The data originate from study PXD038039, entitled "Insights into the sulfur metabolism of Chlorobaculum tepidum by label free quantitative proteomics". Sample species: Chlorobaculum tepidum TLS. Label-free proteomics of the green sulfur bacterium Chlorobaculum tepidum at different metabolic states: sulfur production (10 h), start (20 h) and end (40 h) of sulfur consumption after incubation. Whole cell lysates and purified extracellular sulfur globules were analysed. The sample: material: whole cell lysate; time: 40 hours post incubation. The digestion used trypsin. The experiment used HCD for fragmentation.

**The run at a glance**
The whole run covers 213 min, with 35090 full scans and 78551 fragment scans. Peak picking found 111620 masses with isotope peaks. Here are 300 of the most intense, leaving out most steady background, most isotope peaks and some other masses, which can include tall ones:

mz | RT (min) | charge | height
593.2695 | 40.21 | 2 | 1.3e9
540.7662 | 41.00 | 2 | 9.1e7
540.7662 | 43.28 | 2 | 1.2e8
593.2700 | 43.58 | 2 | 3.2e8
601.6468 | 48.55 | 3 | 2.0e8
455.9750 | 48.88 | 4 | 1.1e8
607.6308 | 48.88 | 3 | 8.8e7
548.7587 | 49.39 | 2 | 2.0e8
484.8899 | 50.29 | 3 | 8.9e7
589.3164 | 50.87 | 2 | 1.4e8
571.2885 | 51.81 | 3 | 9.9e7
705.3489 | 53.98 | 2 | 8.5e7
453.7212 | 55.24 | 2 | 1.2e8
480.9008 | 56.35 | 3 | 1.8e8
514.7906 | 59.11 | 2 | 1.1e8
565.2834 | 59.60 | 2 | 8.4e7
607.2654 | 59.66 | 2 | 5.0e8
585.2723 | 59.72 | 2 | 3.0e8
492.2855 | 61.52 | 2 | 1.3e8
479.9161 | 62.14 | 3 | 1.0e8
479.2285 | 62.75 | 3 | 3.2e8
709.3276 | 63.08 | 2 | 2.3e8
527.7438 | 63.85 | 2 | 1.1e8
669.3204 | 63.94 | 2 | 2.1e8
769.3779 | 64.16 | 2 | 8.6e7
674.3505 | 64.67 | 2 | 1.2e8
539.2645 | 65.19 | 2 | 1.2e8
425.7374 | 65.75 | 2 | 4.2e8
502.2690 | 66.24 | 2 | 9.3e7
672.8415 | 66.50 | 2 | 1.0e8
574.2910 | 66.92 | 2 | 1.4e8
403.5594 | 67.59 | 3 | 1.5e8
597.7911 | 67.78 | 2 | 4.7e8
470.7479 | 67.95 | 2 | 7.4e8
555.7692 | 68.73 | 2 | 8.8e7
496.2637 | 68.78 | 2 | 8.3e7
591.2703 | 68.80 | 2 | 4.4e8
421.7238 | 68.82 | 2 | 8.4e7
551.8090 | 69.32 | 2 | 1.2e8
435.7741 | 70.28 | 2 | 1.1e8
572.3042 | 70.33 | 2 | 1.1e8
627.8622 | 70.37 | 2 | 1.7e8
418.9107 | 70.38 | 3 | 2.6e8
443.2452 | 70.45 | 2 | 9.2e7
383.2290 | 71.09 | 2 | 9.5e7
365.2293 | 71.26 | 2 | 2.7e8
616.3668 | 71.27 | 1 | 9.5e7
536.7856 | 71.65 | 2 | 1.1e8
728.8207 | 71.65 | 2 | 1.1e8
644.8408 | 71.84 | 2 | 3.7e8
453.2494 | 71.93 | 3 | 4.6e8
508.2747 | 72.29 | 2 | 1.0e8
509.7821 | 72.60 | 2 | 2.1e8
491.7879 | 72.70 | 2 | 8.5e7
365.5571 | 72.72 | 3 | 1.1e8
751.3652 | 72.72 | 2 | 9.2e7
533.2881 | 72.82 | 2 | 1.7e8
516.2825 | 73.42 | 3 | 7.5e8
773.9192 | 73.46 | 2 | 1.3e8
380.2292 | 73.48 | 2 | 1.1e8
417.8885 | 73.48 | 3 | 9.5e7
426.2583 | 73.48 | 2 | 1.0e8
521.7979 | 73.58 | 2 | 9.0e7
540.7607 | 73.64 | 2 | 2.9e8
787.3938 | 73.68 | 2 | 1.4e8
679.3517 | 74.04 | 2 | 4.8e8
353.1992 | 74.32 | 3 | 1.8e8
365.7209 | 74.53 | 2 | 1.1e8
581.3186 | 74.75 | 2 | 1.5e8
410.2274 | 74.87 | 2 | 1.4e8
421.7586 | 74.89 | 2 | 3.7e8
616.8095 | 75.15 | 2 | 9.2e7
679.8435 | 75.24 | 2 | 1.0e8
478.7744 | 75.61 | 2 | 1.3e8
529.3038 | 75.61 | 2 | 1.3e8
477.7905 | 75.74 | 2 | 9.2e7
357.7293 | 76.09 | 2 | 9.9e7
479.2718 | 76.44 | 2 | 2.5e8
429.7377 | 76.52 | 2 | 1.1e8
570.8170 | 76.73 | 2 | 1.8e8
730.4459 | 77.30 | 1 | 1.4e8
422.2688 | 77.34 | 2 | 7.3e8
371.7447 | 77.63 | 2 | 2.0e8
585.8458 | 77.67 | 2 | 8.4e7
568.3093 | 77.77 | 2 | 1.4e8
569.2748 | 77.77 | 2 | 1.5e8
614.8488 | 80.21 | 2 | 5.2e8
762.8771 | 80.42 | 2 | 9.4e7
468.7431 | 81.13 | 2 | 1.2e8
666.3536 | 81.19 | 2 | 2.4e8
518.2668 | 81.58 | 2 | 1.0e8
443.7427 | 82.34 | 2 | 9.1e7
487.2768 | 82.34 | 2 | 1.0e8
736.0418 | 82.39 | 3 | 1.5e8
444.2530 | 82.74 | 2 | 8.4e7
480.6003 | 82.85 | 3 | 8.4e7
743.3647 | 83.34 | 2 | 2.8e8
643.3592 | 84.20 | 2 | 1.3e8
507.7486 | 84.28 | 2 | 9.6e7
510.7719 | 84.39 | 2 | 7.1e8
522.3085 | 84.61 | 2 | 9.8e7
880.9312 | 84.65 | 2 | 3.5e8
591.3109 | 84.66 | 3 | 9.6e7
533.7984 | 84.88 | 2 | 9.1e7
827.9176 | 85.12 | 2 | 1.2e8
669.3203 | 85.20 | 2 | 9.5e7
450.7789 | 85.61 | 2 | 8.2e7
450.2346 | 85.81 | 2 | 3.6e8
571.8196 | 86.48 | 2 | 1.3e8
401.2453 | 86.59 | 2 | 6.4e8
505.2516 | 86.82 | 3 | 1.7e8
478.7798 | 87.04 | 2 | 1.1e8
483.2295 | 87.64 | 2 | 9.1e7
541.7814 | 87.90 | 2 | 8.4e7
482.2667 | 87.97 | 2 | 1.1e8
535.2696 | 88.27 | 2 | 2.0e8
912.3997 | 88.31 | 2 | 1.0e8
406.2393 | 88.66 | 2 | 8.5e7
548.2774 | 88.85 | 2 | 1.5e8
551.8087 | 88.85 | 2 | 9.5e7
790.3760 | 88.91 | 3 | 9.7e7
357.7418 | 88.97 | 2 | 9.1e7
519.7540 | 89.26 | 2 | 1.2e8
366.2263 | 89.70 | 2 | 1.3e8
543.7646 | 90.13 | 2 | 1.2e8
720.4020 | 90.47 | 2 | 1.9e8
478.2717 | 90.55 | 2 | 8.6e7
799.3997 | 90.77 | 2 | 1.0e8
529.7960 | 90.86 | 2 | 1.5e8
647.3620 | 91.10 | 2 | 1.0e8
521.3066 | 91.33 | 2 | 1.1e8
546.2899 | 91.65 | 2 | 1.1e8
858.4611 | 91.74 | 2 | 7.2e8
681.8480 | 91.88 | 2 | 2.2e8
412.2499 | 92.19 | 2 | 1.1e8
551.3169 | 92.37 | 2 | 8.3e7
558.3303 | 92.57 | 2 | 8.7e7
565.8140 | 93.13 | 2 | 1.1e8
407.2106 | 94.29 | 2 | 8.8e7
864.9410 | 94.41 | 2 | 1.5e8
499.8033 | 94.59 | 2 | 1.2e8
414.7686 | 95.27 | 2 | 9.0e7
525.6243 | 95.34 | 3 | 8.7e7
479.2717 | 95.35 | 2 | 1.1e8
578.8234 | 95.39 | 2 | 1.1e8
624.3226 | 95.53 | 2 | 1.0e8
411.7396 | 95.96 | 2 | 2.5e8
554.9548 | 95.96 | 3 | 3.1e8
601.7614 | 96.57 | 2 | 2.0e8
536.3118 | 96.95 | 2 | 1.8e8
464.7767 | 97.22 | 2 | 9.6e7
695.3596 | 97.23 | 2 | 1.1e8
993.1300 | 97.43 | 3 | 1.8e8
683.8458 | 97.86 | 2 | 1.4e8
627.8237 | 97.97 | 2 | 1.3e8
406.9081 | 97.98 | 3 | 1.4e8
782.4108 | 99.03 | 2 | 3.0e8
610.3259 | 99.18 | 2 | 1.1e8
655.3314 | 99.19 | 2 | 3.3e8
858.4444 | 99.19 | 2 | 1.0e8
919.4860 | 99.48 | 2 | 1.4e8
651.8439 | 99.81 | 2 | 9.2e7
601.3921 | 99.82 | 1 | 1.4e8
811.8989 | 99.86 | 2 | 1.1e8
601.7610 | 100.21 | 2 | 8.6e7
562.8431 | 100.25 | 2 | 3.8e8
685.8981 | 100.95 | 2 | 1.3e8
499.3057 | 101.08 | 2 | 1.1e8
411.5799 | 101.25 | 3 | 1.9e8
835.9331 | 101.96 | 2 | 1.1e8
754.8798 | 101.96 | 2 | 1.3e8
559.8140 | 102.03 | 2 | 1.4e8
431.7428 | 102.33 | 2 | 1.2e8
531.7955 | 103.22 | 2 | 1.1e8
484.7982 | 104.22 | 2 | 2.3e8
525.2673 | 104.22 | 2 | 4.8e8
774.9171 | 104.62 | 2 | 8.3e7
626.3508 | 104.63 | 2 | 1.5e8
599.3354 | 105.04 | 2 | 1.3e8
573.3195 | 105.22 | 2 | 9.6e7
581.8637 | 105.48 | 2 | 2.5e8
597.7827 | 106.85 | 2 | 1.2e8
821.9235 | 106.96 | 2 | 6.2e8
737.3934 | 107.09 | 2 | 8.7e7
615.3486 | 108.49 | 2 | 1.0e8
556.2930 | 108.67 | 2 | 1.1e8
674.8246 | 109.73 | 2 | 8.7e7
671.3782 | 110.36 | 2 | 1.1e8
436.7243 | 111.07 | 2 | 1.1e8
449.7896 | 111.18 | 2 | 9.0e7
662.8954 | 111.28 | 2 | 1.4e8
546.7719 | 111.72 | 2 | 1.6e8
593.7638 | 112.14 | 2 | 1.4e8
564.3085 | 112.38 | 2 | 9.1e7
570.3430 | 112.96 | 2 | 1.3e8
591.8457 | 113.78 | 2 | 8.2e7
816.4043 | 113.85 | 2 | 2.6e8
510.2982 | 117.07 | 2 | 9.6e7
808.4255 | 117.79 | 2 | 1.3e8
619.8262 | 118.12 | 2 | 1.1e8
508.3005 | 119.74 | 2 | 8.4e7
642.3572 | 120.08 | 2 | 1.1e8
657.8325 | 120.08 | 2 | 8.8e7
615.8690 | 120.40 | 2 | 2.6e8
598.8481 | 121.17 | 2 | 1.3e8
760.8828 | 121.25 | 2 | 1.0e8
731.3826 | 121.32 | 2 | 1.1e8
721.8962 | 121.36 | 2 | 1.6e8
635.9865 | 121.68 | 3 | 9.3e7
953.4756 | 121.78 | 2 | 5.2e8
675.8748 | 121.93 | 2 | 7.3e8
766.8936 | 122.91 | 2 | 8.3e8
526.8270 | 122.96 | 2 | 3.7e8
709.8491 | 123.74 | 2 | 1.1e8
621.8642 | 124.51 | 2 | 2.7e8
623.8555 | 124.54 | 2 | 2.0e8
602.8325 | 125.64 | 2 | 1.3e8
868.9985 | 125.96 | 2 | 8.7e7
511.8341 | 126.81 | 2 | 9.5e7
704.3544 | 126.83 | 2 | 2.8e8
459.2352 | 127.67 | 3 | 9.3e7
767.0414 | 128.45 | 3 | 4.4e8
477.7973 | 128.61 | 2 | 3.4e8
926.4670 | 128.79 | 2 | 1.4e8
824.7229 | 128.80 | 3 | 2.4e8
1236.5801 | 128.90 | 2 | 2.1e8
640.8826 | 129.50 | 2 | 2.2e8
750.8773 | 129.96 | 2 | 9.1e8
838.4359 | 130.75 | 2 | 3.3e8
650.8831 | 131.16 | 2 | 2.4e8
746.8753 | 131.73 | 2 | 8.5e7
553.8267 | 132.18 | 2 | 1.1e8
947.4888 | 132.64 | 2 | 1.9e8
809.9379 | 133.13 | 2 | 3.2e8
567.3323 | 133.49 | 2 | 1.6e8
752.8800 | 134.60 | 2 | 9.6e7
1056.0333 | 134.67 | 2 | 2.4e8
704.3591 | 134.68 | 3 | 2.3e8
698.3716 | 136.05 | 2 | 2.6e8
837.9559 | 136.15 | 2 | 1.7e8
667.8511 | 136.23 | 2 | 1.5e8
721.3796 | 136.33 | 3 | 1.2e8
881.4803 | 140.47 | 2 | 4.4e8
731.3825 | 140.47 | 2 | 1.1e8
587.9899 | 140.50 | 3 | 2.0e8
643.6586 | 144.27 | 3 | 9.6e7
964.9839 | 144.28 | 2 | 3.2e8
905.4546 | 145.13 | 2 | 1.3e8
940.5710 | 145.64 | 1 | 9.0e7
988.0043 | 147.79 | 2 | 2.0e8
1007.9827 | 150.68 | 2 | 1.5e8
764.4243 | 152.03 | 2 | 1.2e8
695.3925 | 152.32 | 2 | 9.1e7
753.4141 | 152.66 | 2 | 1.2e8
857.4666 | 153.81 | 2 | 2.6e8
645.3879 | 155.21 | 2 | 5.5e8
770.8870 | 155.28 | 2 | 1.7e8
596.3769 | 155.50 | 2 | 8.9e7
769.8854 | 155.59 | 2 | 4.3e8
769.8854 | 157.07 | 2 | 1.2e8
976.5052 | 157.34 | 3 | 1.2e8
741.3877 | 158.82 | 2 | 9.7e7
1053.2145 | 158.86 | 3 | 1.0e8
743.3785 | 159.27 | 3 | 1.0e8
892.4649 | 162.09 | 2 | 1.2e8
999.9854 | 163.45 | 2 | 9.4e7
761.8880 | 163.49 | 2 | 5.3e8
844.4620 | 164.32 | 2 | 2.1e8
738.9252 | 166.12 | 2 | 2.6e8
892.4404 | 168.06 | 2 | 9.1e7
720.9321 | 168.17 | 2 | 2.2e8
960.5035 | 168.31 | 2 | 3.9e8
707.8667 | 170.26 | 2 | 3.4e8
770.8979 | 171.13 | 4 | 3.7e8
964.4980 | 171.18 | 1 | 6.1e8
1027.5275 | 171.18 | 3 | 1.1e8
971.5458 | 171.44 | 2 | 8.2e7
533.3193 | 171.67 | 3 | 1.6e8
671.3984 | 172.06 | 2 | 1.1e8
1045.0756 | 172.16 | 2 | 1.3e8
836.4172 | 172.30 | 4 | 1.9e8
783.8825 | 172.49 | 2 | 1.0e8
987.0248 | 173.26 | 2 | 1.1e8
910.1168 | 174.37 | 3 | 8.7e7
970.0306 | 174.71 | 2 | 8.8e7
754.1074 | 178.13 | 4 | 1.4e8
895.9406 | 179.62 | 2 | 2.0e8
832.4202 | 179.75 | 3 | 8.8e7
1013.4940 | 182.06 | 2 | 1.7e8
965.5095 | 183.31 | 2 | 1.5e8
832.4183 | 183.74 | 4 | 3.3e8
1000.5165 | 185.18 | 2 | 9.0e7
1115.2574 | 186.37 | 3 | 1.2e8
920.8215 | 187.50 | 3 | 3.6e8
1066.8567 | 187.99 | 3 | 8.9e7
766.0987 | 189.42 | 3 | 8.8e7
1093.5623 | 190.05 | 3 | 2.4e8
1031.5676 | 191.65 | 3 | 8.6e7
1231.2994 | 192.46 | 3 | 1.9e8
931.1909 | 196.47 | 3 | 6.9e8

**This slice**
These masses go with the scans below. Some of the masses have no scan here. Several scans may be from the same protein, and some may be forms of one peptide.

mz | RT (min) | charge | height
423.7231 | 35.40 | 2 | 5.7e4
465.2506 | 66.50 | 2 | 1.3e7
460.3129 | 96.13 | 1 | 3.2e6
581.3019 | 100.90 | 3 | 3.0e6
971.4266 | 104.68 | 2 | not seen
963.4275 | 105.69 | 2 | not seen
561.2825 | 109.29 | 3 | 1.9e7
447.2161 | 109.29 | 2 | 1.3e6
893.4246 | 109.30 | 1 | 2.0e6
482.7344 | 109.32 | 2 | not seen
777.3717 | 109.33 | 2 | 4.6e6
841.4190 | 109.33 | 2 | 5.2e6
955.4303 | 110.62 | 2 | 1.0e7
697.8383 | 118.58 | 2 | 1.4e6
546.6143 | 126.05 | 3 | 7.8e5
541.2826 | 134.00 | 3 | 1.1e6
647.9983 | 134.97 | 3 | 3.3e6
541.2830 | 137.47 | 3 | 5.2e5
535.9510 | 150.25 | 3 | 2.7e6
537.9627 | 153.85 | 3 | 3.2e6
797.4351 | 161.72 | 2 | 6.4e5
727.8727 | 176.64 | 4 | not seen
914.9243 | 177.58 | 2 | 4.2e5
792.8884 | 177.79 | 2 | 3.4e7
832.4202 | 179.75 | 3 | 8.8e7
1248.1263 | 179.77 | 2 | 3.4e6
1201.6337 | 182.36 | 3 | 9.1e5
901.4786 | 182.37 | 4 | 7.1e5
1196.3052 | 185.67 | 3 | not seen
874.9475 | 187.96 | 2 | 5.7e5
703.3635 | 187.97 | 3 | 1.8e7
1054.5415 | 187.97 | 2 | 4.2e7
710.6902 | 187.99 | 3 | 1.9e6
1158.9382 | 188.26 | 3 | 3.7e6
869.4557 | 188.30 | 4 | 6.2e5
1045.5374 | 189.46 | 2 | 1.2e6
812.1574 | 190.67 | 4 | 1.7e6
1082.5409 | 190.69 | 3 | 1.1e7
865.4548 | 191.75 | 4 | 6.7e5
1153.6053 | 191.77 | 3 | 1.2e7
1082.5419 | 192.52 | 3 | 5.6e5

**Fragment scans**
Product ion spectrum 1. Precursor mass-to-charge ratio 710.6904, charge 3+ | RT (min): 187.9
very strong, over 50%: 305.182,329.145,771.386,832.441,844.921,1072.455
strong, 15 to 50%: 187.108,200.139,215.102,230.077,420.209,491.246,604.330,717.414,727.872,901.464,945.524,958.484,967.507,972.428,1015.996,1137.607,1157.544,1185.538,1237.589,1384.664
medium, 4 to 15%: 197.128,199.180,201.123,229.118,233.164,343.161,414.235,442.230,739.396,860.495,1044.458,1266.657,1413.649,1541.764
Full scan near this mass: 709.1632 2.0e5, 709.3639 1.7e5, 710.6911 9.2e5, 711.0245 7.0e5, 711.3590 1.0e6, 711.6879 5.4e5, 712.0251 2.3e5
Fragment matches: y16(2+) 844.921; y8 832.441; b10 1072.455; y3 305.182; b3 329.145; y15(2+) 771.386; y5 491.246; y9 945.524; y6 604.330; b2 215.102; a11 1157.544; y7 717.414; y19(2+) 1015.996; y18(2+) 958.484; b11 1185.538; y4 420.209; y14(2+) 727.872; a2 187.108; y17(2+) 901.464; internal DN 230.077; y15 1541.764; a4 414.235; y12 1266.657; internal ID 229.118; b13 1413.649; internal ID-CO 201.123; a10 1044.458; internal DNL 343.161; b4 442.230
Plausible peptides:
1) VDNLFSSTEGIIDLLADGTK plus a sodium ion in place of a proton (+21.982 Da), site not determined	strong, 90%

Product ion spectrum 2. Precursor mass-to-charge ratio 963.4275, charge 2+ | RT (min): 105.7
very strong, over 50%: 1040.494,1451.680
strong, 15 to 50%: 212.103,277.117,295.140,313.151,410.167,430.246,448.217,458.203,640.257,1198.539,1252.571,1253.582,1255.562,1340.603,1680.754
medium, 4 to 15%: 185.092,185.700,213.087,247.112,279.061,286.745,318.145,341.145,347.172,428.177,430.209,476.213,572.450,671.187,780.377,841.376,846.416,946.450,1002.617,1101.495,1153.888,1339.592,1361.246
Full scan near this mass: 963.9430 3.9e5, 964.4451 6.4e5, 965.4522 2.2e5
Fragment matches: y7 1040.494; y9 iso1 1253.582; y9 1252.571; internal QSP 313.151; internal PDQSPD 640.257; internal QSP-H2O 295.140; internal PDQ 341.145; internal PDQS 428.177; y5 780.377; y10 1339.592; b2 247.112
Plausible peptides:
1) VM(+15.99)PDQSPDPYFQQW(+15.99)R	very weak, 35%

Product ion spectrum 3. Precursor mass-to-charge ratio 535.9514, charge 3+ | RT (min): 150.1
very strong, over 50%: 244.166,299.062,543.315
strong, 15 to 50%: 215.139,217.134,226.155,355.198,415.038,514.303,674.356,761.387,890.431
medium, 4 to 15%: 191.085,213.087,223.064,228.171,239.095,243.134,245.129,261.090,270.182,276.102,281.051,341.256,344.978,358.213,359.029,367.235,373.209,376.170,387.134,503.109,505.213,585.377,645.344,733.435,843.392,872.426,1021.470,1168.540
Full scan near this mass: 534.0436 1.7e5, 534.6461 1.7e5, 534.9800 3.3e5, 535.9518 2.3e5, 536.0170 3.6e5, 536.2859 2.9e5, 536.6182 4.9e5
Fragment matches: y2 244.166; y5 543.315; y7 761.387; y3-H2O 355.198; y6 674.356; y8 890.431; internal LE-CO 215.139; y2-H2O 226.155; internal PF-CO 217.134; b5 585.377; b2 228.171; y9 1021.470; internal PF 245.129; internal PFME 505.213; internal PFM 376.170; b3 341.256; internal LE 243.134; y3 373.209; internal ME 261.090; internal LPF 358.213; y8-H2O 872.426; internal SMG 276.102; y10 1168.540
Plausible peptides:
1) VKLPFMESMGLEPK	very strong, 99%

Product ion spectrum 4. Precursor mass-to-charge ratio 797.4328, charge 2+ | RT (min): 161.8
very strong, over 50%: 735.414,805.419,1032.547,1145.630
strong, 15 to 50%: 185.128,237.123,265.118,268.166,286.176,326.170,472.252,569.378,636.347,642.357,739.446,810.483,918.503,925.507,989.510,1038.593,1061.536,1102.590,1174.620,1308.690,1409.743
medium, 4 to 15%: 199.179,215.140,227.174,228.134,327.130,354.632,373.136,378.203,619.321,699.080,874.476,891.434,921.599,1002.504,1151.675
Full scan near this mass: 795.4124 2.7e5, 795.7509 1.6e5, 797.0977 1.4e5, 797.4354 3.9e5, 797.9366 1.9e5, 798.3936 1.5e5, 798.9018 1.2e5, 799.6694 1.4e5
Fragment matches: y9 1032.547; y7 805.419; y10 1145.630; y6 642.357; y8 918.503; y11 1308.690; b3-H2O 268.166; internal TY-CO 237.123; b3 286.176; y4 472.252; b2 185.128; y12 1409.743; internal TY 265.118; internal LN 228.134; internal LT 215.140; internal LTY 378.203
Plausible peptides:
1) ALTYLNLYGITVD(-18.01)R	weak, 45%
2) ALTYLNLYGIT(-18.01)VDR	weak, 45%

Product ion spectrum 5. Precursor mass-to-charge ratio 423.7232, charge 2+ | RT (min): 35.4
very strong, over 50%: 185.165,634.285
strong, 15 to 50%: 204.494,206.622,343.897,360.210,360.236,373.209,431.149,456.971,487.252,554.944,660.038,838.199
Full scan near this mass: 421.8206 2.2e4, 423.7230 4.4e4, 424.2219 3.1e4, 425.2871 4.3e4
Fragment matches: a2 185.165; y5 634.285; y3 373.209; y4 487.252
Plausible peptides:
1) LVM(+15.99)NPEK	very strong, 99%

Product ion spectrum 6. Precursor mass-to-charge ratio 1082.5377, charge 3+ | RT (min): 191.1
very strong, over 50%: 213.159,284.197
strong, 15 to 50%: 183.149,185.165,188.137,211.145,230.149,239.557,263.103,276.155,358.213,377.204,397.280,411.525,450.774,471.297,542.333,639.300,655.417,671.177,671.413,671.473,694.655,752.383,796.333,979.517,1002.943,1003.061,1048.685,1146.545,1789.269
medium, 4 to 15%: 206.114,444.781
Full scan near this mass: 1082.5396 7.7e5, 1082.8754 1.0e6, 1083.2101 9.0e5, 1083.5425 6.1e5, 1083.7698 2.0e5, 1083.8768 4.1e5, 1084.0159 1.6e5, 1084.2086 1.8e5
Fragment matches: b3 284.197; b2 213.159; y2 276.155; internal PIFLA 542.333; y5 639.300; a2 185.165; internal LP-CO 183.149; y6 752.383; internal LP 211.145; y3 377.204; internal LPIF 471.297; internal FD 263.103; internal TK 230.149; y8 979.517; internal PIF 358.213; b4 397.280
Plausible peptides:
1) IVALPIFLAGM(+15.99)ESTGASFDSGWLNIDFTKE	strong, 90%

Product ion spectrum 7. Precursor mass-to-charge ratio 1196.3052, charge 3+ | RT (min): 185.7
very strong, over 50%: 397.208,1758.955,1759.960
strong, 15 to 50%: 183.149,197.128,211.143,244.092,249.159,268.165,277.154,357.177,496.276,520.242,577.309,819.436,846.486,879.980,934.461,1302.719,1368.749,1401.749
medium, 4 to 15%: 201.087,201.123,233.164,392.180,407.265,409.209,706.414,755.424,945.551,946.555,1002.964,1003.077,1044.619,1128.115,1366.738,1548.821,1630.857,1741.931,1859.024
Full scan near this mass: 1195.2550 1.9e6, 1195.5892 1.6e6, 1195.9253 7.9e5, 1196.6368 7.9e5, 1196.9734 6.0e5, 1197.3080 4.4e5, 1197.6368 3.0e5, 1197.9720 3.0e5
Fragment matches: y15 iso1 1759.960; y15 1758.955; internal PVAE 397.208; a2 249.159; y7 846.486; internal PVAEV 496.276; internal IDQ 357.177; b2 277.154; b4 520.242; y25-NH3(2+) 1368.749; internal PVA 268.165; y12 1401.749; y15(2+) 879.980; y9 1044.619; y15-NH3 1741.931; y13 1548.821; internal PIPV 407.265; y8 945.551; b3 392.180
Plausible peptides:
1) YIDQINSAFAPIPVAEVPLFNNEVVGLEMLRK	strong, 90%

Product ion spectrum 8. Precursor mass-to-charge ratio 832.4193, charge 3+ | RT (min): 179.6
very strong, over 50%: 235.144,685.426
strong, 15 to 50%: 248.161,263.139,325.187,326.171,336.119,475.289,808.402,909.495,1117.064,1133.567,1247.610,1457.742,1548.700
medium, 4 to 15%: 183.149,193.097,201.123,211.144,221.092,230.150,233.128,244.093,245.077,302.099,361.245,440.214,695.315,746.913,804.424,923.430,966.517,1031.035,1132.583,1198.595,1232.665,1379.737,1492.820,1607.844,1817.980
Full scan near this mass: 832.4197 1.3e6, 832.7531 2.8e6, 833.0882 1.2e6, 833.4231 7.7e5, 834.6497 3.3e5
Fragment matches: a2 235.144; y6 685.426; y2 248.161; y15(2+) 909.495; internal PLD 326.171; y19(2+) 1117.064; internal NPL 325.187; b2 263.139; internal YGD 336.119; y4 475.289; y12(2+) 746.913; y13 1607.844; y16(2+) 966.517; y11 1379.737; internal YG-CO 193.097; internal YG 221.092; internal PL-CO 183.149; y2-H2O 230.150; internal PL 211.144; y3 361.245; internal EN 244.093; y12 1492.820; y13(2+) 804.424; y15 1817.980; internal DE 245.077; y10 1232.665; y17(2+) 1031.035; y20(2+) 1198.595; internal GDE 302.099; internal NPLD 440.214
Plausible peptides:
1) VYGDENPLDIFFREDPINITK	very strong, 99%

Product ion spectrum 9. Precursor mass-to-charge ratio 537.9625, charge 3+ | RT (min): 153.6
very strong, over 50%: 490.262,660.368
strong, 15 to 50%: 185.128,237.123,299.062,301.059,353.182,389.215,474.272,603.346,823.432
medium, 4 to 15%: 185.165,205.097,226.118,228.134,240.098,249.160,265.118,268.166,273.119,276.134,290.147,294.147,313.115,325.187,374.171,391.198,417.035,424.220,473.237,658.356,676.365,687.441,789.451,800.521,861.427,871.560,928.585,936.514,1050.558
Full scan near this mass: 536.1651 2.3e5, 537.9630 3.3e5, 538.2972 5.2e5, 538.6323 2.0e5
Fragment matches: y6 660.368; y4 490.262; y7 823.432; y4-NH3(2+) 237.123; b2 185.128; y3 389.215; y5 603.346; y9 1050.558; internal TY 265.118; y8 936.514; internal YLN 391.198; b3-H2O 268.166; b6-H2O 658.356; b7 789.451; internal LN 228.134; y2 290.147; b6 676.365; y2-NH3 273.119; y4-NH3 473.237
Plausible peptides:
1) ALTYLNLYGITVDR	very strong, 99%
Further peaks fit a co-eluting peptide: FGALIQSVLK, charge 2, m/z 538.33; its peaks: b2 205.097; b3 276.134; y6 687.441; y7 800.521; y8 871.560; y9 928.585

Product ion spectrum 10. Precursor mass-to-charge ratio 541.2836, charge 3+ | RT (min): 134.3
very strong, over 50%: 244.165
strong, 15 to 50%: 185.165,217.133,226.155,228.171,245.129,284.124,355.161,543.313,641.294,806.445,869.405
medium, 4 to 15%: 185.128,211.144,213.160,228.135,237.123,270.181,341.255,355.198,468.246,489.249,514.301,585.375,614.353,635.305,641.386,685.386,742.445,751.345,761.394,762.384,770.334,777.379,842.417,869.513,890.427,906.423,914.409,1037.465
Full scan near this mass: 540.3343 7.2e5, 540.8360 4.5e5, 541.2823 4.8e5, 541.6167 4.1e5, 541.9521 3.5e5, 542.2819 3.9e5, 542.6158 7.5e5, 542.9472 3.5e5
Compared with scan 3, the neutral mass is about 16.00 Da heavier. Recurring here: that scan's b2, b3, b5, y2 and y5. Moved by the same mass: that scan's y7 to 777.379, y8 to 906.423, y9 to 1037.465.
Fragment matches: y2 244.165; y5 543.313; y11(2+) 641.294; b2 228.171; y2-H2O 226.155; y9 1037.465; y3-H2O 355.198; y7 777.379; y8 906.423; b2-NH3 211.144; b3 341.255; internal LPFM 489.249; b5 585.375
Plausible peptides:
1) VKLPFMESM(+15.99)GLEPK	strong, 85%
2) VKLPFM(+15.99)ESMGLEPK	very weak, 15%

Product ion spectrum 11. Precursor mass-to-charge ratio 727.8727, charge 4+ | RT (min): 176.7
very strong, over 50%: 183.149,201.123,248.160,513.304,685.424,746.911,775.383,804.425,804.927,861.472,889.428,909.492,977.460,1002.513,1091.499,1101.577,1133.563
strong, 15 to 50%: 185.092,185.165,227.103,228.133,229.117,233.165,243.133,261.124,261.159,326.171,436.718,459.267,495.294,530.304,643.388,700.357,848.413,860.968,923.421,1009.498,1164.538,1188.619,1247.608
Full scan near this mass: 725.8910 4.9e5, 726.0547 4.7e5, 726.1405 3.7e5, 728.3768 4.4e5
Compared with scan 8, the neutral mass is about 413.23 Da heavier. Recurring here: scan 8's y2, y6, y12(2+), y13(2+) and y15(2+).
Fragment matches: y15(2+) 909.492; y13(2+) iso1 804.927; b10 1091.499; y6 685.424; y2 248.160; y13(2+) 804.425; b5 513.304; y12(2+) 746.911; b9 977.460; y14(2+) iso1 861.472; y14(2+) 860.968; internal PLD 326.171; b5-H2O 495.294; b8 848.413
Plausible peptides:
1) VGEKVYGDENPLDIFFREDPINITK	strong, 90%

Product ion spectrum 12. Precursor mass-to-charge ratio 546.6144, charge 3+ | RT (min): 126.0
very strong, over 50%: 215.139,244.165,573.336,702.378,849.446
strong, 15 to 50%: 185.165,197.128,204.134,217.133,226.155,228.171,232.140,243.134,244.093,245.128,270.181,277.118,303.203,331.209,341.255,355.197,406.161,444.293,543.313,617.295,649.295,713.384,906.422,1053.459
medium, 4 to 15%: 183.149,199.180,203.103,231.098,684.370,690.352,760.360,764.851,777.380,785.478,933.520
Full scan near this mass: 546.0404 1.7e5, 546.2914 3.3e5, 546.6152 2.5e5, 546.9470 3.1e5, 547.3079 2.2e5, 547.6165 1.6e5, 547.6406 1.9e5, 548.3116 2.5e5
Relative to scan 10, this peptide measures about 15.99 Da heavier. The peaks in common include scan 10's b2, b3, y2, y5, y7 and y8. Moved by the same mass, divided by the ion's charge: that scan's y9 to 1053.459, y11(2+) to 649.295.
Fragment matches: y2 244.165; b2 228.171; y5 543.313; y11(2+) 649.295; y11-CH4SO(2+) 617.295; y2-H2O 226.155; y8 906.422; y7-CH4SO 713.384; y9 1053.459; b3 341.255; y3-H2O 355.197; y7 777.380; y6 690.352; y7-NH3 760.360
Plausible peptides:
1) VKLPFM(+15.99)ESM(+15.99)GLEPK	very strong, 99%

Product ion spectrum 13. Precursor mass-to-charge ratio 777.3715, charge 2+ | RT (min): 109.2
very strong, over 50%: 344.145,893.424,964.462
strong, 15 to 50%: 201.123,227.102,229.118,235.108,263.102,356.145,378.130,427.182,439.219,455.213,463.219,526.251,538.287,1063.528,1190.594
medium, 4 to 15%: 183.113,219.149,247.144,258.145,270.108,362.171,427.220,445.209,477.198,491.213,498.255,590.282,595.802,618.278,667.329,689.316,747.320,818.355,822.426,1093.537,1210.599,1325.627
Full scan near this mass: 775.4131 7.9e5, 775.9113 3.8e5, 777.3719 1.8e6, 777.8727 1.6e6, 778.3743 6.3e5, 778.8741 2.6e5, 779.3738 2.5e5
Fragment matches: y7 893.424; y8 964.462; b3 344.145; internal PEE 356.145; y3 439.219; a4 463.219; internal PEEV 455.213; b2 229.118; y9 1063.528; internal DF 263.102; internal DDF 378.130; internal DF-CO 235.108; a2 201.123; y4 538.287; internal PE 227.102; internal APEE 427.182; y5 667.329; internal DDFV 477.198; internal DFV 362.171; internal PEEVYE 747.320; internal FV-CO 219.149; b4 491.213; internal PEEVY 618.278; y10 1210.599; y11 1325.627; internal FV 247.144; b5 590.282; y2-H2O 258.145
Plausible peptides:
1) LDDFVAPEEVYEK	very strong, 99%

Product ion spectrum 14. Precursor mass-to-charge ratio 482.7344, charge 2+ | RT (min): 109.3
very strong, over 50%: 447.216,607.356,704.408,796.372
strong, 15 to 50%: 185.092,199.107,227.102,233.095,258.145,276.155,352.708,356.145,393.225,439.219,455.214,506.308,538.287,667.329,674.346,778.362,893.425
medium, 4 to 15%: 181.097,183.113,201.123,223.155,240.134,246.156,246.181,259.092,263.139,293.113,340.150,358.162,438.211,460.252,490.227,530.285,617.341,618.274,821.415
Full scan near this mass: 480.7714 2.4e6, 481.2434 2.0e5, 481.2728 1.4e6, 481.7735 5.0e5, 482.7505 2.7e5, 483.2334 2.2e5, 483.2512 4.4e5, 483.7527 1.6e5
Against scan 13, the neutral mass is about 589.27 Da lighter. Shared peaks include that scan's y3, y4, y5 and y7.
Fragment matches: y7(2+) 447.216; y6 796.372; y3 439.219; y5 667.329; internal PEE 356.145; y2-H2O 258.145; internal PEEV 455.214; y2 276.155; y7 893.425; y4 538.287; y6-H2O 778.362; internal EEV 358.162; internal EEV-H2O 340.150; y7-H2O(2+) 438.211; internal PEEVY 618.274
Plausible peptides:
1) APEEVYEK	very strong, 99%

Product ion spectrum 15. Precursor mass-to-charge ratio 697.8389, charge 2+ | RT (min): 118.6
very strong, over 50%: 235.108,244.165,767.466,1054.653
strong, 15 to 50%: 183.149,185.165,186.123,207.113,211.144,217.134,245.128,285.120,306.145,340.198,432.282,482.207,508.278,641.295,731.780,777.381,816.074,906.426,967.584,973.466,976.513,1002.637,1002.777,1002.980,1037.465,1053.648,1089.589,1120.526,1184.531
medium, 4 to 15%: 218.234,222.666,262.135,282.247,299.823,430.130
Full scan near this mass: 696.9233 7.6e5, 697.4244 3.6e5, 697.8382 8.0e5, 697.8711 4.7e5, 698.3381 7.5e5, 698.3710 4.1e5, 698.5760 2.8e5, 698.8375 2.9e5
Relative to scan 10, this peptide measures about 227.17 Da lighter. Shared peaks include scan 10's y2, y7, y8, y9 and y11(2+).
Fragment matches: y2 244.165; b2 211.144; a2 183.149; y9 1037.465; y11(2+) 641.295; y9-CH4SO 973.466; y7 777.381; b3-H2O 340.198; y10 1184.531; y8 906.426
Plausible peptides:
1) LPFMESM(+15.99)GLEPK	very strong, 99%

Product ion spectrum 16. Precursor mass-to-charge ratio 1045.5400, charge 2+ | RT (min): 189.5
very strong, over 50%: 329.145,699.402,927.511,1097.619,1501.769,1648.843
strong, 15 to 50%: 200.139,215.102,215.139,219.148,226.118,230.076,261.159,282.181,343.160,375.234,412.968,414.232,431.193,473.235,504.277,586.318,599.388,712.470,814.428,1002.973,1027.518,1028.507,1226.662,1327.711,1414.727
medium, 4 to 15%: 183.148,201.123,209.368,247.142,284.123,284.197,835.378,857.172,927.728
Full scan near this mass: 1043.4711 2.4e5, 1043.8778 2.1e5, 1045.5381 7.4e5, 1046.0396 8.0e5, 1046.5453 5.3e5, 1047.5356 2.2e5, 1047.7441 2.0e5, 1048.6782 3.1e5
Fragment matches: y15 1501.769; b3 329.145; y7 699.402; y11 1097.619; y16 1648.843; y9 927.511; y5 473.235; y8 814.428; y6 586.318; y13 1327.711; b2 215.102; internal DN 230.076; y14 1414.727; internal DNL 343.160; y12 1226.662; internal LF 261.159; internal GII 284.197
Plausible peptides:
1) VDNLFSSTEGIIDLLAD(-18.01)GTK	weak, 45%
2) VDNLFSSTEGIIDLLADGT(-18.01)K	weak, 40%

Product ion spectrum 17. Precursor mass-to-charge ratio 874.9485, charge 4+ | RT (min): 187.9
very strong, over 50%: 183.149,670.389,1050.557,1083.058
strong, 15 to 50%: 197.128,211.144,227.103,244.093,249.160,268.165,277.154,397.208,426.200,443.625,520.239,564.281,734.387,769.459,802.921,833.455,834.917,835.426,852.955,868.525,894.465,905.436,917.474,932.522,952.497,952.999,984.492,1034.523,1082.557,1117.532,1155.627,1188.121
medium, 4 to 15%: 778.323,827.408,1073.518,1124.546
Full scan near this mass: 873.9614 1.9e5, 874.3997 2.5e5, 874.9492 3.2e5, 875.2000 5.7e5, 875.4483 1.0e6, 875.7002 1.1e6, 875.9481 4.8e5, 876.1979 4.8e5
Fragment matches: y19-CH4SO(2+) 1050.557; y19(2+) iso1 1083.058; y6-CH4SO 670.389; y7 833.455; internal PVAE 397.208; y7-CH4SO 769.459; y6 734.387; y17-CH4SO(2+) iso1 952.999; a2 249.160; y19(2+) 1082.557; y17(2+) 984.492; y14-CH4SO(2+) 802.921; y14(2+) iso1 835.426; internal PVA 268.165; y4 564.281; b8 905.436; y8-CH4SO 868.525; y17-CH4SO(2+) 952.497; y14(2+) 834.917; b4 520.239; b2 277.154; y8 932.522
Plausible peptides:
1) YIDQINSAFAPIPVAEVPLFNNEVVGLEM(+15.99)LR + a sodium ion in place of a proton (+21.982 Da) (site open)	weak, 40%

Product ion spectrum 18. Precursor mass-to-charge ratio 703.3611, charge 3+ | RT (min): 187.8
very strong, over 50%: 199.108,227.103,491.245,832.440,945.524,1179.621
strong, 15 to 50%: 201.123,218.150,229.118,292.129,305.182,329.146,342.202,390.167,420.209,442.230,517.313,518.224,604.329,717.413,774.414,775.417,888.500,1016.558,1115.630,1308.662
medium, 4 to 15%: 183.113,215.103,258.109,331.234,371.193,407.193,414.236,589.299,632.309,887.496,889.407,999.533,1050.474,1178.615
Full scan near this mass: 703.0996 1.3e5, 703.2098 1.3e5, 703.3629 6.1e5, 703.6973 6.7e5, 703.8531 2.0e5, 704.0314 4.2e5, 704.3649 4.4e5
Relative to scan 1, this peptide measures about 21.99 Da lighter. Recurring here: that scan's b4, y3, y4, y5, y6, y7, y8 and y9. Moved by the same mass: scan 1's b10 to 1050.474.
Fragment matches: y8 832.440; y9 945.524; y5 491.245; y6 604.329; y3 305.182; y7 717.413; b3 329.146; y4 420.209; internal ID-CO 201.123; internal ID 229.118; internal IID 342.202; y11 1115.630; b4 442.230; b2 215.103; a4 414.236; b10 1050.474; b5 589.299
Plausible peptides:
1) VDNLFSSTEGIIDLLADGTK	very strong, 99%

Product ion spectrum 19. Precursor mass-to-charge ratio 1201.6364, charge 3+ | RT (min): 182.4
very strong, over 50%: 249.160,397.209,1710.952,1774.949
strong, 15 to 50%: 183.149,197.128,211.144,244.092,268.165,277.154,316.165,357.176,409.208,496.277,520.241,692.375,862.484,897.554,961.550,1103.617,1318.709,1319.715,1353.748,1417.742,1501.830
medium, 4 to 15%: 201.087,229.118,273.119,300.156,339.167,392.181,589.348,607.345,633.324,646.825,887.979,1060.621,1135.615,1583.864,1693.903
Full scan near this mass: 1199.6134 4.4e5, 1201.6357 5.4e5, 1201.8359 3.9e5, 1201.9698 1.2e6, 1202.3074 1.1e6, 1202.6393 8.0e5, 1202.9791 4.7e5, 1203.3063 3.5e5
Against scan 7, this peptide measures about 15.99 Da heavier. The peaks in common include that scan's b2, b3 and b4. Moved by the same mass: scan 7's y7 to 862.484, y8 to 961.550, y9 to 1060.621, y12 to 1417.742, y15 to 1774.949.
Fragment matches: y15-CH4SO 1710.952; internal PVAE 397.209; y15 1774.949; a2 249.160; b2 277.154; internal PVA 268.165; internal IDQ 357.176; internal PVAEV 496.277; b4 520.241; y12-CH4SO 1353.748; y8 961.550; y7 862.484; y8-CH4SO 897.554; internal FAP 316.165; y12 1417.742; y5 692.375; y20-CH4SO(2+) 1103.617; internal VAE 300.156; y20(2+) 1135.615; y15(2+) 887.979; b3 392.181; y9 1060.621; internal NSA 273.119; internal PIPVAE 607.345; b5 633.324
Plausible peptides:
1) YIDQINSAFAPIPVAEVPLFNNEVVGLEM(+15.99)LRK	strong, 90%

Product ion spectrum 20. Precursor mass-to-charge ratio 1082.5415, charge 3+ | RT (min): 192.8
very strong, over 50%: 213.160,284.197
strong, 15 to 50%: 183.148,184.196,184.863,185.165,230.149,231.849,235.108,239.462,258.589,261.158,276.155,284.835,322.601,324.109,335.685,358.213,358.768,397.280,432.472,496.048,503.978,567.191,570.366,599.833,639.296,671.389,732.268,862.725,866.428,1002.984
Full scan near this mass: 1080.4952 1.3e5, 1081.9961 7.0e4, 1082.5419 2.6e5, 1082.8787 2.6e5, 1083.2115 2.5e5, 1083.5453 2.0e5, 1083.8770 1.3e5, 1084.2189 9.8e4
The same precursor as scan 6, but 2 min later. Recurring here: that scan's b2, b3, b4, y2 and y5.
Fragment matches: b2 213.160; b3 284.197; y2 276.155; y7 866.428; y5 639.296; b4 397.280; internal PIF 358.213; a2 185.165
Plausible peptides:
1) IVALPIFLAGM(+15.99)ESTGASFDSGWLNIDFTKE	weak, 60%

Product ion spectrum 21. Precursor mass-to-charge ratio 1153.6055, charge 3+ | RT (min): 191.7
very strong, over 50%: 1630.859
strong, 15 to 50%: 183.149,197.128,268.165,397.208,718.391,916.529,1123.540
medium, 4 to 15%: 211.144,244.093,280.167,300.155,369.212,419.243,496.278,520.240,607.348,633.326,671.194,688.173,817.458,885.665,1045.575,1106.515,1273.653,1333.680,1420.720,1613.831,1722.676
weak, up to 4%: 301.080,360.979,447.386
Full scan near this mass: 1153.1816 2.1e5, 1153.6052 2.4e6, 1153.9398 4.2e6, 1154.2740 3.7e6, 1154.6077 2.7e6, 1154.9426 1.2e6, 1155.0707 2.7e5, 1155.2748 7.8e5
Compared with scan 7, the neutral mass is about 128.10 Da lighter. Shared peaks include that scan's b4. Shifted by that mass: scan 7's y7 to 718.391 (y6 here), y8 to 817.458 (y7 here), y9 to 916.529 (y8 here), y12 to 1273.653 (y11 here), y13 to 1420.720 (y12 here).
Fragment matches: y14 1630.859; internal PVAE 397.208; internal PVA 268.165; internal PV 197.128; y6 718.391; b10 1123.540; y8 916.529; internal PI-CO 183.149; y7 817.458; internal PI 211.144; y12 1420.720; y14-NH3 1613.831; y11 1273.653; b12 1333.680; y3 419.243; internal PVAEV 496.278; internal DQ 244.093; y9 1045.575; internal VAE 300.155; b4 520.240; b5 633.326; b10-NH3 1106.515; internal PIPVAE 607.348
Plausible peptides:
1) YIDQINSAFAPIPVAEVPLFNNEVVGLEMLR	strong, 90%

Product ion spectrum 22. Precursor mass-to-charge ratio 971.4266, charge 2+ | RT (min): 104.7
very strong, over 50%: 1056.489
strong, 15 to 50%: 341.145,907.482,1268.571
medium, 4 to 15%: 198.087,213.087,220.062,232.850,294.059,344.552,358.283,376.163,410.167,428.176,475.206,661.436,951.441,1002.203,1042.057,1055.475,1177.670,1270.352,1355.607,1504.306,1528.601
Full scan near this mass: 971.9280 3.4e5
Fragment matches: y7 1056.489; y9 1268.571; internal PDQ 341.145; internal PDQS 428.176; y10 1355.607; internal PD 213.087; y2-NH3 376.163
Plausible peptides:
1) VM(+15.99)PDQSPDPYFQQW(+31.99)R	very weak, 35%

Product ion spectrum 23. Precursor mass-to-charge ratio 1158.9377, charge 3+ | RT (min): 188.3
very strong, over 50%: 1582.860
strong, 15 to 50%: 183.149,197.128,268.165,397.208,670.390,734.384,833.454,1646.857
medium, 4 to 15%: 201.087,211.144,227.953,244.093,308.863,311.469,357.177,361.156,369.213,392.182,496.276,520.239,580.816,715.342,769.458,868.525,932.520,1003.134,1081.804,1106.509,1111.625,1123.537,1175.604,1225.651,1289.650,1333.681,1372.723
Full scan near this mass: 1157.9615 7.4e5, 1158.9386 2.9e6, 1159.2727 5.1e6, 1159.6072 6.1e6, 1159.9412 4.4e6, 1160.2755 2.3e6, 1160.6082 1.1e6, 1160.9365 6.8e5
Relative to scan 21, the neutral mass is about 16.00 Da heavier. Shared peaks include scan 21's b4, b10 and b12. Shifted by that mass: that scan's y6 to 734.384, y7 to 833.454, y8 to 932.520, y11 to 1289.650, y14 to 1646.857.
Fragment matches: y14-CH4SO 1582.860; y14 1646.857; internal PVAE 397.208; internal PVA 268.165; y6 734.384; y6-CH4SO 670.390; y7 833.454; internal PVAEV 496.276; b4 520.239; y8-CH4SO 868.525; y12-CH4SO 1372.723; b12 1333.681; y8 932.520; internal IDQ 357.177; y7-CH4SO 769.458; b10 1123.537; b10-NH3 1106.509; internal PLFNNE 715.342; y11-CH4SO 1225.651; y10 1175.604; y11 1289.650; b3 392.182
Plausible peptides:
1) YIDQINSAFAPIPVAEVPLFNNEVVGLEM(+15.99)LR	strong, 90%

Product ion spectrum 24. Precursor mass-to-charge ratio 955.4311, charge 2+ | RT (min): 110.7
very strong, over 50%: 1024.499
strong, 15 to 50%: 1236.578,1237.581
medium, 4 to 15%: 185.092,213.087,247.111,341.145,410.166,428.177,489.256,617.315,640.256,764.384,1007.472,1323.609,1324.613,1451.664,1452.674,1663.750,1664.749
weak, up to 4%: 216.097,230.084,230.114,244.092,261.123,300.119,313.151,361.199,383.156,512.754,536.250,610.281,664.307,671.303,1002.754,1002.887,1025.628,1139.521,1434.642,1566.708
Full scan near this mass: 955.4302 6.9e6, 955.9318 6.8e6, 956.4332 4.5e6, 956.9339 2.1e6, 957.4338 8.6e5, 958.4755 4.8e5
Fragment matches: y7 1024.499; y9 iso1 1237.581; y9 1236.578; internal PDQ 341.145; internal PDQS 428.177; internal PD 213.087; y10 iso1 1324.613; y10 1323.609; y13 iso1 1664.749; y13 1663.750; b2 247.111; y5 764.384; y11 iso1 1452.674; y4 617.315; y7-NH3 1007.472; internal PDQSPD 640.256; internal SP 185.092; y3 489.256; y11 1451.664; y2 361.199; internal QS 216.097; y11-NH3 1434.642; internal DQ 244.092; y8 1139.521; internal SPD 300.119; internal QSP 313.151; y12 1566.708; internal PYFQQ 664.307; internal PYFQ 536.250; internal PY 261.123; y7(2+) 512.754; y9-NH3(2+) 610.281
Plausible peptides:
1) VM(+15.99)PDQSPDPYFQQWR	very strong, 99%

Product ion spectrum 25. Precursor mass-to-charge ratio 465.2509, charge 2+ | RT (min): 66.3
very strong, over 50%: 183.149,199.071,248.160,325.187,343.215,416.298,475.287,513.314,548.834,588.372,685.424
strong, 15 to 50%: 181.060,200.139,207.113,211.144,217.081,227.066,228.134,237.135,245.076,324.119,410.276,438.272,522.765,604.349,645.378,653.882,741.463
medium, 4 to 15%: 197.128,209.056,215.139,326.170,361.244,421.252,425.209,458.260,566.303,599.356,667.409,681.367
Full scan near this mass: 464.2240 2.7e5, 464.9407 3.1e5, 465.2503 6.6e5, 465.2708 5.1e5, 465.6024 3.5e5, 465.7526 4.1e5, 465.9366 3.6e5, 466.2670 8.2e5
Against scan 8, this peptide measures about 1565.75 Da lighter. The peaks in common include scan 8's y2, y3, y4 and y6.
Fragment matches: y6(2+) 343.215; y4 475.287; internal PIN 325.187; y6 685.424; y2 248.160; y5 588.372; b2-H2O 227.066; a2 217.081; b3-H2O 324.119; internal PINI 438.272; b2 245.076; y6-H2O 667.409; y3 361.244; y4-NH3 458.260; internal DPI 326.170
Plausible peptides:
1) EDPINITK	very strong, 99%

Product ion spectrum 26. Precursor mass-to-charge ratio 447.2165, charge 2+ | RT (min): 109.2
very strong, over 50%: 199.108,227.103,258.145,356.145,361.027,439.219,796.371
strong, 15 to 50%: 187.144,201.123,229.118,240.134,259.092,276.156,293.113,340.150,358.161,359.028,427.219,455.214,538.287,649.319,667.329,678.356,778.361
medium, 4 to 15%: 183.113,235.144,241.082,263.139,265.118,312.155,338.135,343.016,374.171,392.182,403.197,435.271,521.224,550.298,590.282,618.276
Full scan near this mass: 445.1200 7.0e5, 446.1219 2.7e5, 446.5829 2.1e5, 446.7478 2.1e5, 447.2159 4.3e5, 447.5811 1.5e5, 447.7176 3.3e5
Relative to scan 14, this peptide measures about 71.04 Da lighter. Shared peaks include that scan's y2, y3, y4, y5 and y6.
Fragment matches: a2 199.108; b3 356.145; y3 439.219; b2 227.103; y6 796.371; y2-H2O 258.145; internal EE 259.092; y2 276.156; b4 455.214; y5 667.329; internal EEV 358.161; internal YE 293.113; y4 538.287; a4 427.219; internal EV 229.118; y6-H2O 778.361; internal EV-CO 201.123; internal EEV-H2O 340.150; y5-H2O 649.319; internal EVY 392.182; a5 590.282; internal YE-CO 265.118; internal VY-CO 235.144; internal VY 263.139; internal EE-H2O 241.082; internal EEVY 521.224; b5 618.276; internal EVY-H2O 374.171; b3-H2O 338.135
Plausible peptides:
1) PEEVYEK	very strong, 99%

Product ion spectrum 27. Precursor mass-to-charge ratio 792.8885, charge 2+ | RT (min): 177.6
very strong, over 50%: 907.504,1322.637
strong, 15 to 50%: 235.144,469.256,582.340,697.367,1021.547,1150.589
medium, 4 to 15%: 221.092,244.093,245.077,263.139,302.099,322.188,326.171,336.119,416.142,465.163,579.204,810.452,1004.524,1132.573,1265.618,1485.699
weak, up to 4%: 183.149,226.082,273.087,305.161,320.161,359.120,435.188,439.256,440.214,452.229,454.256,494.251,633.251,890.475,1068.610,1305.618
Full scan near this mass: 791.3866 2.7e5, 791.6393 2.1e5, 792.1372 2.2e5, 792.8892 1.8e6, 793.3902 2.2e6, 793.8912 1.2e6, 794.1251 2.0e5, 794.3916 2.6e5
Compared with scan 8, the neutral mass is about 910.47 Da lighter. Recurring here: scan 8's b2. Moved by the same mass: scan 8's y10 to 322.188 (y2 here), y11 to 469.256 (y3 here), y12 to 582.340 (y4 here), y13 to 697.367 (y5 here), y15 to 907.504 (y7 here).
Fragment matches: y7 907.504; y11 1322.637; a2 235.144; y4 582.340; y8 1021.547; y9 1150.589; y5 697.367; y3 469.256; internal PLD 326.171; internal YGD 336.119; b2 263.139; y6 810.452; y10 1265.618; internal YGDE 465.163; y2 322.188; internal DE 245.077; y12 1485.699; internal EN 244.093; internal GDE 302.099; y9-H2O 1132.573; internal GDEN 416.142; internal YG 221.092; y8-NH3 1004.524; y7(2+) 454.256; b4 435.188; y7-NH3 890.475; internal NPLD 440.214; internal PLDI 439.256; y11-NH3 1305.618; y3-NH3 452.229; y2-NH3 305.161; internal EN-H2O 226.082; internal DEN 359.120; b3 320.161
Plausible peptides:
1) VYGDENPLDIFFR	very strong, 99%

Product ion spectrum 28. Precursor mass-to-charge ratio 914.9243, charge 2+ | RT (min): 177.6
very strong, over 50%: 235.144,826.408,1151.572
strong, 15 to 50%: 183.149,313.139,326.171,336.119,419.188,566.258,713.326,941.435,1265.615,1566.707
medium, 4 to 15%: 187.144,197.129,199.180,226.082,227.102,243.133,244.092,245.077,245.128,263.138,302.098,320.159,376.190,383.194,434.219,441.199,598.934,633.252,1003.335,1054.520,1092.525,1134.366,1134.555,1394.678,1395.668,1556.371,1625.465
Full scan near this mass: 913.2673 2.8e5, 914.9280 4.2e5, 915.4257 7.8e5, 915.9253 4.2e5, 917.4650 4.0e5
Relative to scan 27, this peptide measures about 244.07 Da heavier. Shared peaks include that scan's b2 and b3. Shifted by that mass: that scan's y2 to 566.258 (y4 here), y3 to 713.326 (y5 here), y4 to 826.408 (y6 here), y5 to 941.435 (y7 here), y6 to 1054.520 (y8 here).
Fragment matches: y9 1151.572; a2 235.144; y6 826.408; y5 713.326; y7 941.435; y13 1566.707; internal PLD 326.171; y10 1265.615; y4 566.258; internal YGD 336.119; y3 419.188; b2 263.138; y8 1054.520; internal EN 244.092; y9-NH3 1134.555; b3 320.159; b2-H2O 245.128; y2-H2O 245.077; internal GDE 302.098; internal EN-H2O 226.082
Plausible peptides:
1) VYGDENPLDIFFRED	very strong, 99%

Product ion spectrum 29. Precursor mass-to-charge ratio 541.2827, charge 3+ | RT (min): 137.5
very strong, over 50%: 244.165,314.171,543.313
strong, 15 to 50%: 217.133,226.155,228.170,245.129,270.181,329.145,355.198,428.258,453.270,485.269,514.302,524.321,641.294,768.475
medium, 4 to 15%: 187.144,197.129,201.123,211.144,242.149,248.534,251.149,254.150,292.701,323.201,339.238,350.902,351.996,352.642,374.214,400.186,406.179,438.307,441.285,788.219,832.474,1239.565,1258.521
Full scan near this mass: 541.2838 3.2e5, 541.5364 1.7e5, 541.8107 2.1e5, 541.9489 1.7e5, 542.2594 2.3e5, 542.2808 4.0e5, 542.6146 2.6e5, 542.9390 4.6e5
Fragment matches: y2 244.165; y5 543.313; y3-H2O 355.198; b2 228.170; y2-H2O 226.155; y11(2+) 641.294; b2-NH3 211.144; internal KLP 339.238; b4 438.307
Plausible peptides:
1) VKLPFM(+15.99)ESMGLEPK	weak, 45%
2) VKLPFMESM(+15.99)GLEPK	weak, 45%

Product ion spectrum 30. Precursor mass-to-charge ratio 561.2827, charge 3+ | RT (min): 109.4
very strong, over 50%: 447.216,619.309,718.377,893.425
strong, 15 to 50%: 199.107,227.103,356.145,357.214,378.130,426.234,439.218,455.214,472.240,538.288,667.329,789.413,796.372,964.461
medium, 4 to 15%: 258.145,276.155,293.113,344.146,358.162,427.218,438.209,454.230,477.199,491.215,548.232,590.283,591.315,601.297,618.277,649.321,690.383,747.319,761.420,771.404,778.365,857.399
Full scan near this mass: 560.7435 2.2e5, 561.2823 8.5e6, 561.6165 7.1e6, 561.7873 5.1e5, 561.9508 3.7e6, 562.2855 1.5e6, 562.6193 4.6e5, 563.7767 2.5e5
Relative to scan 13, the neutral mass is about 128.10 Da heavier. Recurring here: that scan's y3, y4, y5, y7 and y8. Shifted by that mass: scan 13's b2 to 357.214 (b3 here), b3 to 472.240 (b4 here), b4 to 619.309 (b5 here), b5 to 718.377 (b6 here).
Fragment matches: y7 893.425; y7(2+) 447.216; b5 619.309; b6 718.377; internal PEE 356.145; y6 796.372; y3 439.218; y5 667.329; internal PE 227.103; b4 472.240; b4-NH3 455.214; b7 789.413; internal PE-CO 199.107; y4 538.288; y8 964.461; b3 357.214; internal DDF 378.130; b5-H2O 601.297; b4-H2O 454.230; y2 276.155; internal PEEVY 618.277; internal DDFV 477.199; a5 591.315; a6 690.383; y2-H2O 258.145; y6-H2O 778.365; internal PEEVYE 747.319; a7 761.420; y5-H2O 649.321; internal EEV 358.162; internal YE 293.113; b7-H2O 771.404; y7-H2O(2+) 438.209; internal LDD 344.146; internal LDDF 491.215
Plausible peptides:
1) KLDDFVAPEEVYEK	very strong, 99%

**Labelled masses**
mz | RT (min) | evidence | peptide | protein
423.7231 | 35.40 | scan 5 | LVM(+15.99)NPEK | arsenite-transporting ATPase (Q8KDR5)
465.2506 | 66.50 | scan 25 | EDPINITK | arsenite-transporting ATPase (Q8KDR5)
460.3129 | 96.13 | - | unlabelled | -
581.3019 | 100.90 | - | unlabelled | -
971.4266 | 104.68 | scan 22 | VM(+15.99)PDQSPDPYFQQW(+31.99)R (only a guess) | arsenite-transporting ATPase (Q8KDR5), if the peptide is right
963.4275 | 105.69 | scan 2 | VM(+15.99)PDQSPDPYFQQW(+15.99)R (only a guess) | arsenite-transporting ATPase (Q8KDR5), if the peptide is right
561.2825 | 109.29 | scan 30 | KLDDFVAPEEVYEK | arsenite-transporting ATPase (Q8KDR5)
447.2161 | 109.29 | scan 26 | PEEVYEK | arsenite-transporting ATPase (Q8KDR5)
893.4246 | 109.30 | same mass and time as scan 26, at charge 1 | PEEVYEK | arsenite-transporting ATPase (Q8KDR5)
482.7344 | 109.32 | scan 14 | APEEVYEK | arsenite-transporting ATPase (Q8KDR5)
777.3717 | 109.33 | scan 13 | LDDFVAPEEVYEK | arsenite-transporting ATPase (Q8KDR5)
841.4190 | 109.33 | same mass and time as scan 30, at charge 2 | KLDDFVAPEEVYEK | arsenite-transporting ATPase (Q8KDR5)
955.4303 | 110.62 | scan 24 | VM(+15.99)PDQSPDPYFQQWR | arsenite-transporting ATPase (Q8KDR5)
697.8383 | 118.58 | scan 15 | LPFMESM(+15.99)GLEPK | arsenite-transporting ATPase (Q8KDR5)
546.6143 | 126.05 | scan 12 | VKLPFM(+15.99)ESM(+15.99)GLEPK | arsenite-transporting ATPase (Q8KDR5)
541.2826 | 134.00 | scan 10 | VKLPFMESM(+15.99)GLEPK (site uncertain) | arsenite-transporting ATPase (Q8KDR5)
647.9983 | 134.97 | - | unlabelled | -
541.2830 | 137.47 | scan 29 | VKLPFM(+15.99)ESMGLEPK (site uncertain) | arsenite-transporting ATPase (Q8KDR5)
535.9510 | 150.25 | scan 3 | VKLPFMESMGLEPK | arsenite-transporting ATPase (Q8KDR5)
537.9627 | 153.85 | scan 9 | ALTYLNLYGITVDR | arsenite-transporting ATPase (Q8KDR5)
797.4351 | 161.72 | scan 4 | ALTYLNLYGITVD(-18.01)R (site uncertain) | arsenite-transporting ATPase (Q8KDR5)
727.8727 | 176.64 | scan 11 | VGEKVYGDENPLDIFFREDPINITK | arsenite-transporting ATPase (Q8KDR5)
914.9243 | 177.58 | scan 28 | VYGDENPLDIFFRED | arsenite-transporting ATPase (Q8KDR5)
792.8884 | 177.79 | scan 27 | VYGDENPLDIFFR | arsenite-transporting ATPase (Q8KDR5)
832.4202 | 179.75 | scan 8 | VYGDENPLDIFFREDPINITK | arsenite-transporting ATPase (Q8KDR5)
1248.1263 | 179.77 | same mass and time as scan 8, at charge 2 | VYGDENPLDIFFREDPINITK | arsenite-transporting ATPase (Q8KDR5)
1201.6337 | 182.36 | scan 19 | YIDQINSAFAPIPVAEVPLFNNEVVGLEM(+15.99)LRK | arsenite-transporting ATPase (Q8KDR5)
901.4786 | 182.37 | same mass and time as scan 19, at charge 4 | YIDQINSAFAPIPVAEVPLFNNEVVGLEM(+15.99)LRK | arsenite-transporting ATPase (Q8KDR5)
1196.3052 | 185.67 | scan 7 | YIDQINSAFAPIPVAEVPLFNNEVVGLEMLRK | arsenite-transporting ATPase (Q8KDR5)
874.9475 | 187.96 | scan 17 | YIDQINSAFAPIPVAEVPLFNNEVVGLEM(+15.99)LR and a sodium ion in place of a proton (+21.982 Da), position not fixed by the fragments (only a guess) | arsenite-transporting ATPase (Q8KDR5), if the peptide is right
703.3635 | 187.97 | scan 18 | VDNLFSSTEGIIDLLADGTK | arsenite-transporting ATPase (Q8KDR5)
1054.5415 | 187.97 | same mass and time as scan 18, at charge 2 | VDNLFSSTEGIIDLLADGTK | arsenite-transporting ATPase (Q8KDR5)
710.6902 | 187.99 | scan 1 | VDNLFSSTEGIIDLLADGTK with a sodium ion in place of a proton (+21.982 Da); the site is not settled | arsenite-transporting ATPase (Q8KDR5)
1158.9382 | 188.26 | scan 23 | YIDQINSAFAPIPVAEVPLFNNEVVGLEM(+15.99)LR | arsenite-transporting ATPase (Q8KDR5)
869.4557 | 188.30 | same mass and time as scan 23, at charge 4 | YIDQINSAFAPIPVAEVPLFNNEVVGLEM(+15.99)LR | arsenite-transporting ATPase (Q8KDR5)
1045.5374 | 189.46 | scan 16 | VDNLFSSTEGIIDLLAD(-18.01)GTK (site uncertain) | arsenite-transporting ATPase (Q8KDR5)
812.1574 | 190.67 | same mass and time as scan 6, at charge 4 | IVALPIFLAGM(+15.99)ESTGASFDSGWLNIDFTKE | arsenite-transporting ATPase (Q8KDR5)
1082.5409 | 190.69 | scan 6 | IVALPIFLAGM(+15.99)ESTGASFDSGWLNIDFTKE | arsenite-transporting ATPase (Q8KDR5)
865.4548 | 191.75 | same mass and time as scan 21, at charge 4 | YIDQINSAFAPIPVAEVPLFNNEVVGLEMLR | arsenite-transporting ATPase (Q8KDR5)
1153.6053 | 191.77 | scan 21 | YIDQINSAFAPIPVAEVPLFNNEVVGLEMLR | arsenite-transporting ATPase (Q8KDR5)
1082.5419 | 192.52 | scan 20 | IVALPIFLAGM(+15.99)ESTGASFDSGWLNIDFTKE (uncertain) | arsenite-transporting ATPase (Q8KDR5), if the peptide is right

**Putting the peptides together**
- Scans 1, 3, 4, 5, 6, 7, 8, 9, 10, 11, 12, 13, 14, 15, 16, 18, 19, 21, 23, 24, 25, 26, 27, 28, 29 and 30: 18 peptides of arsenite-transporting ATPase (CT0980, Q8KDR5). These scans cover residues 177-210, 215-221, 230-243, 249-263, 269-325, 335-348 and 366-395 of its 395 residues. Scans 2, 17, 20 and 22 may belong here too.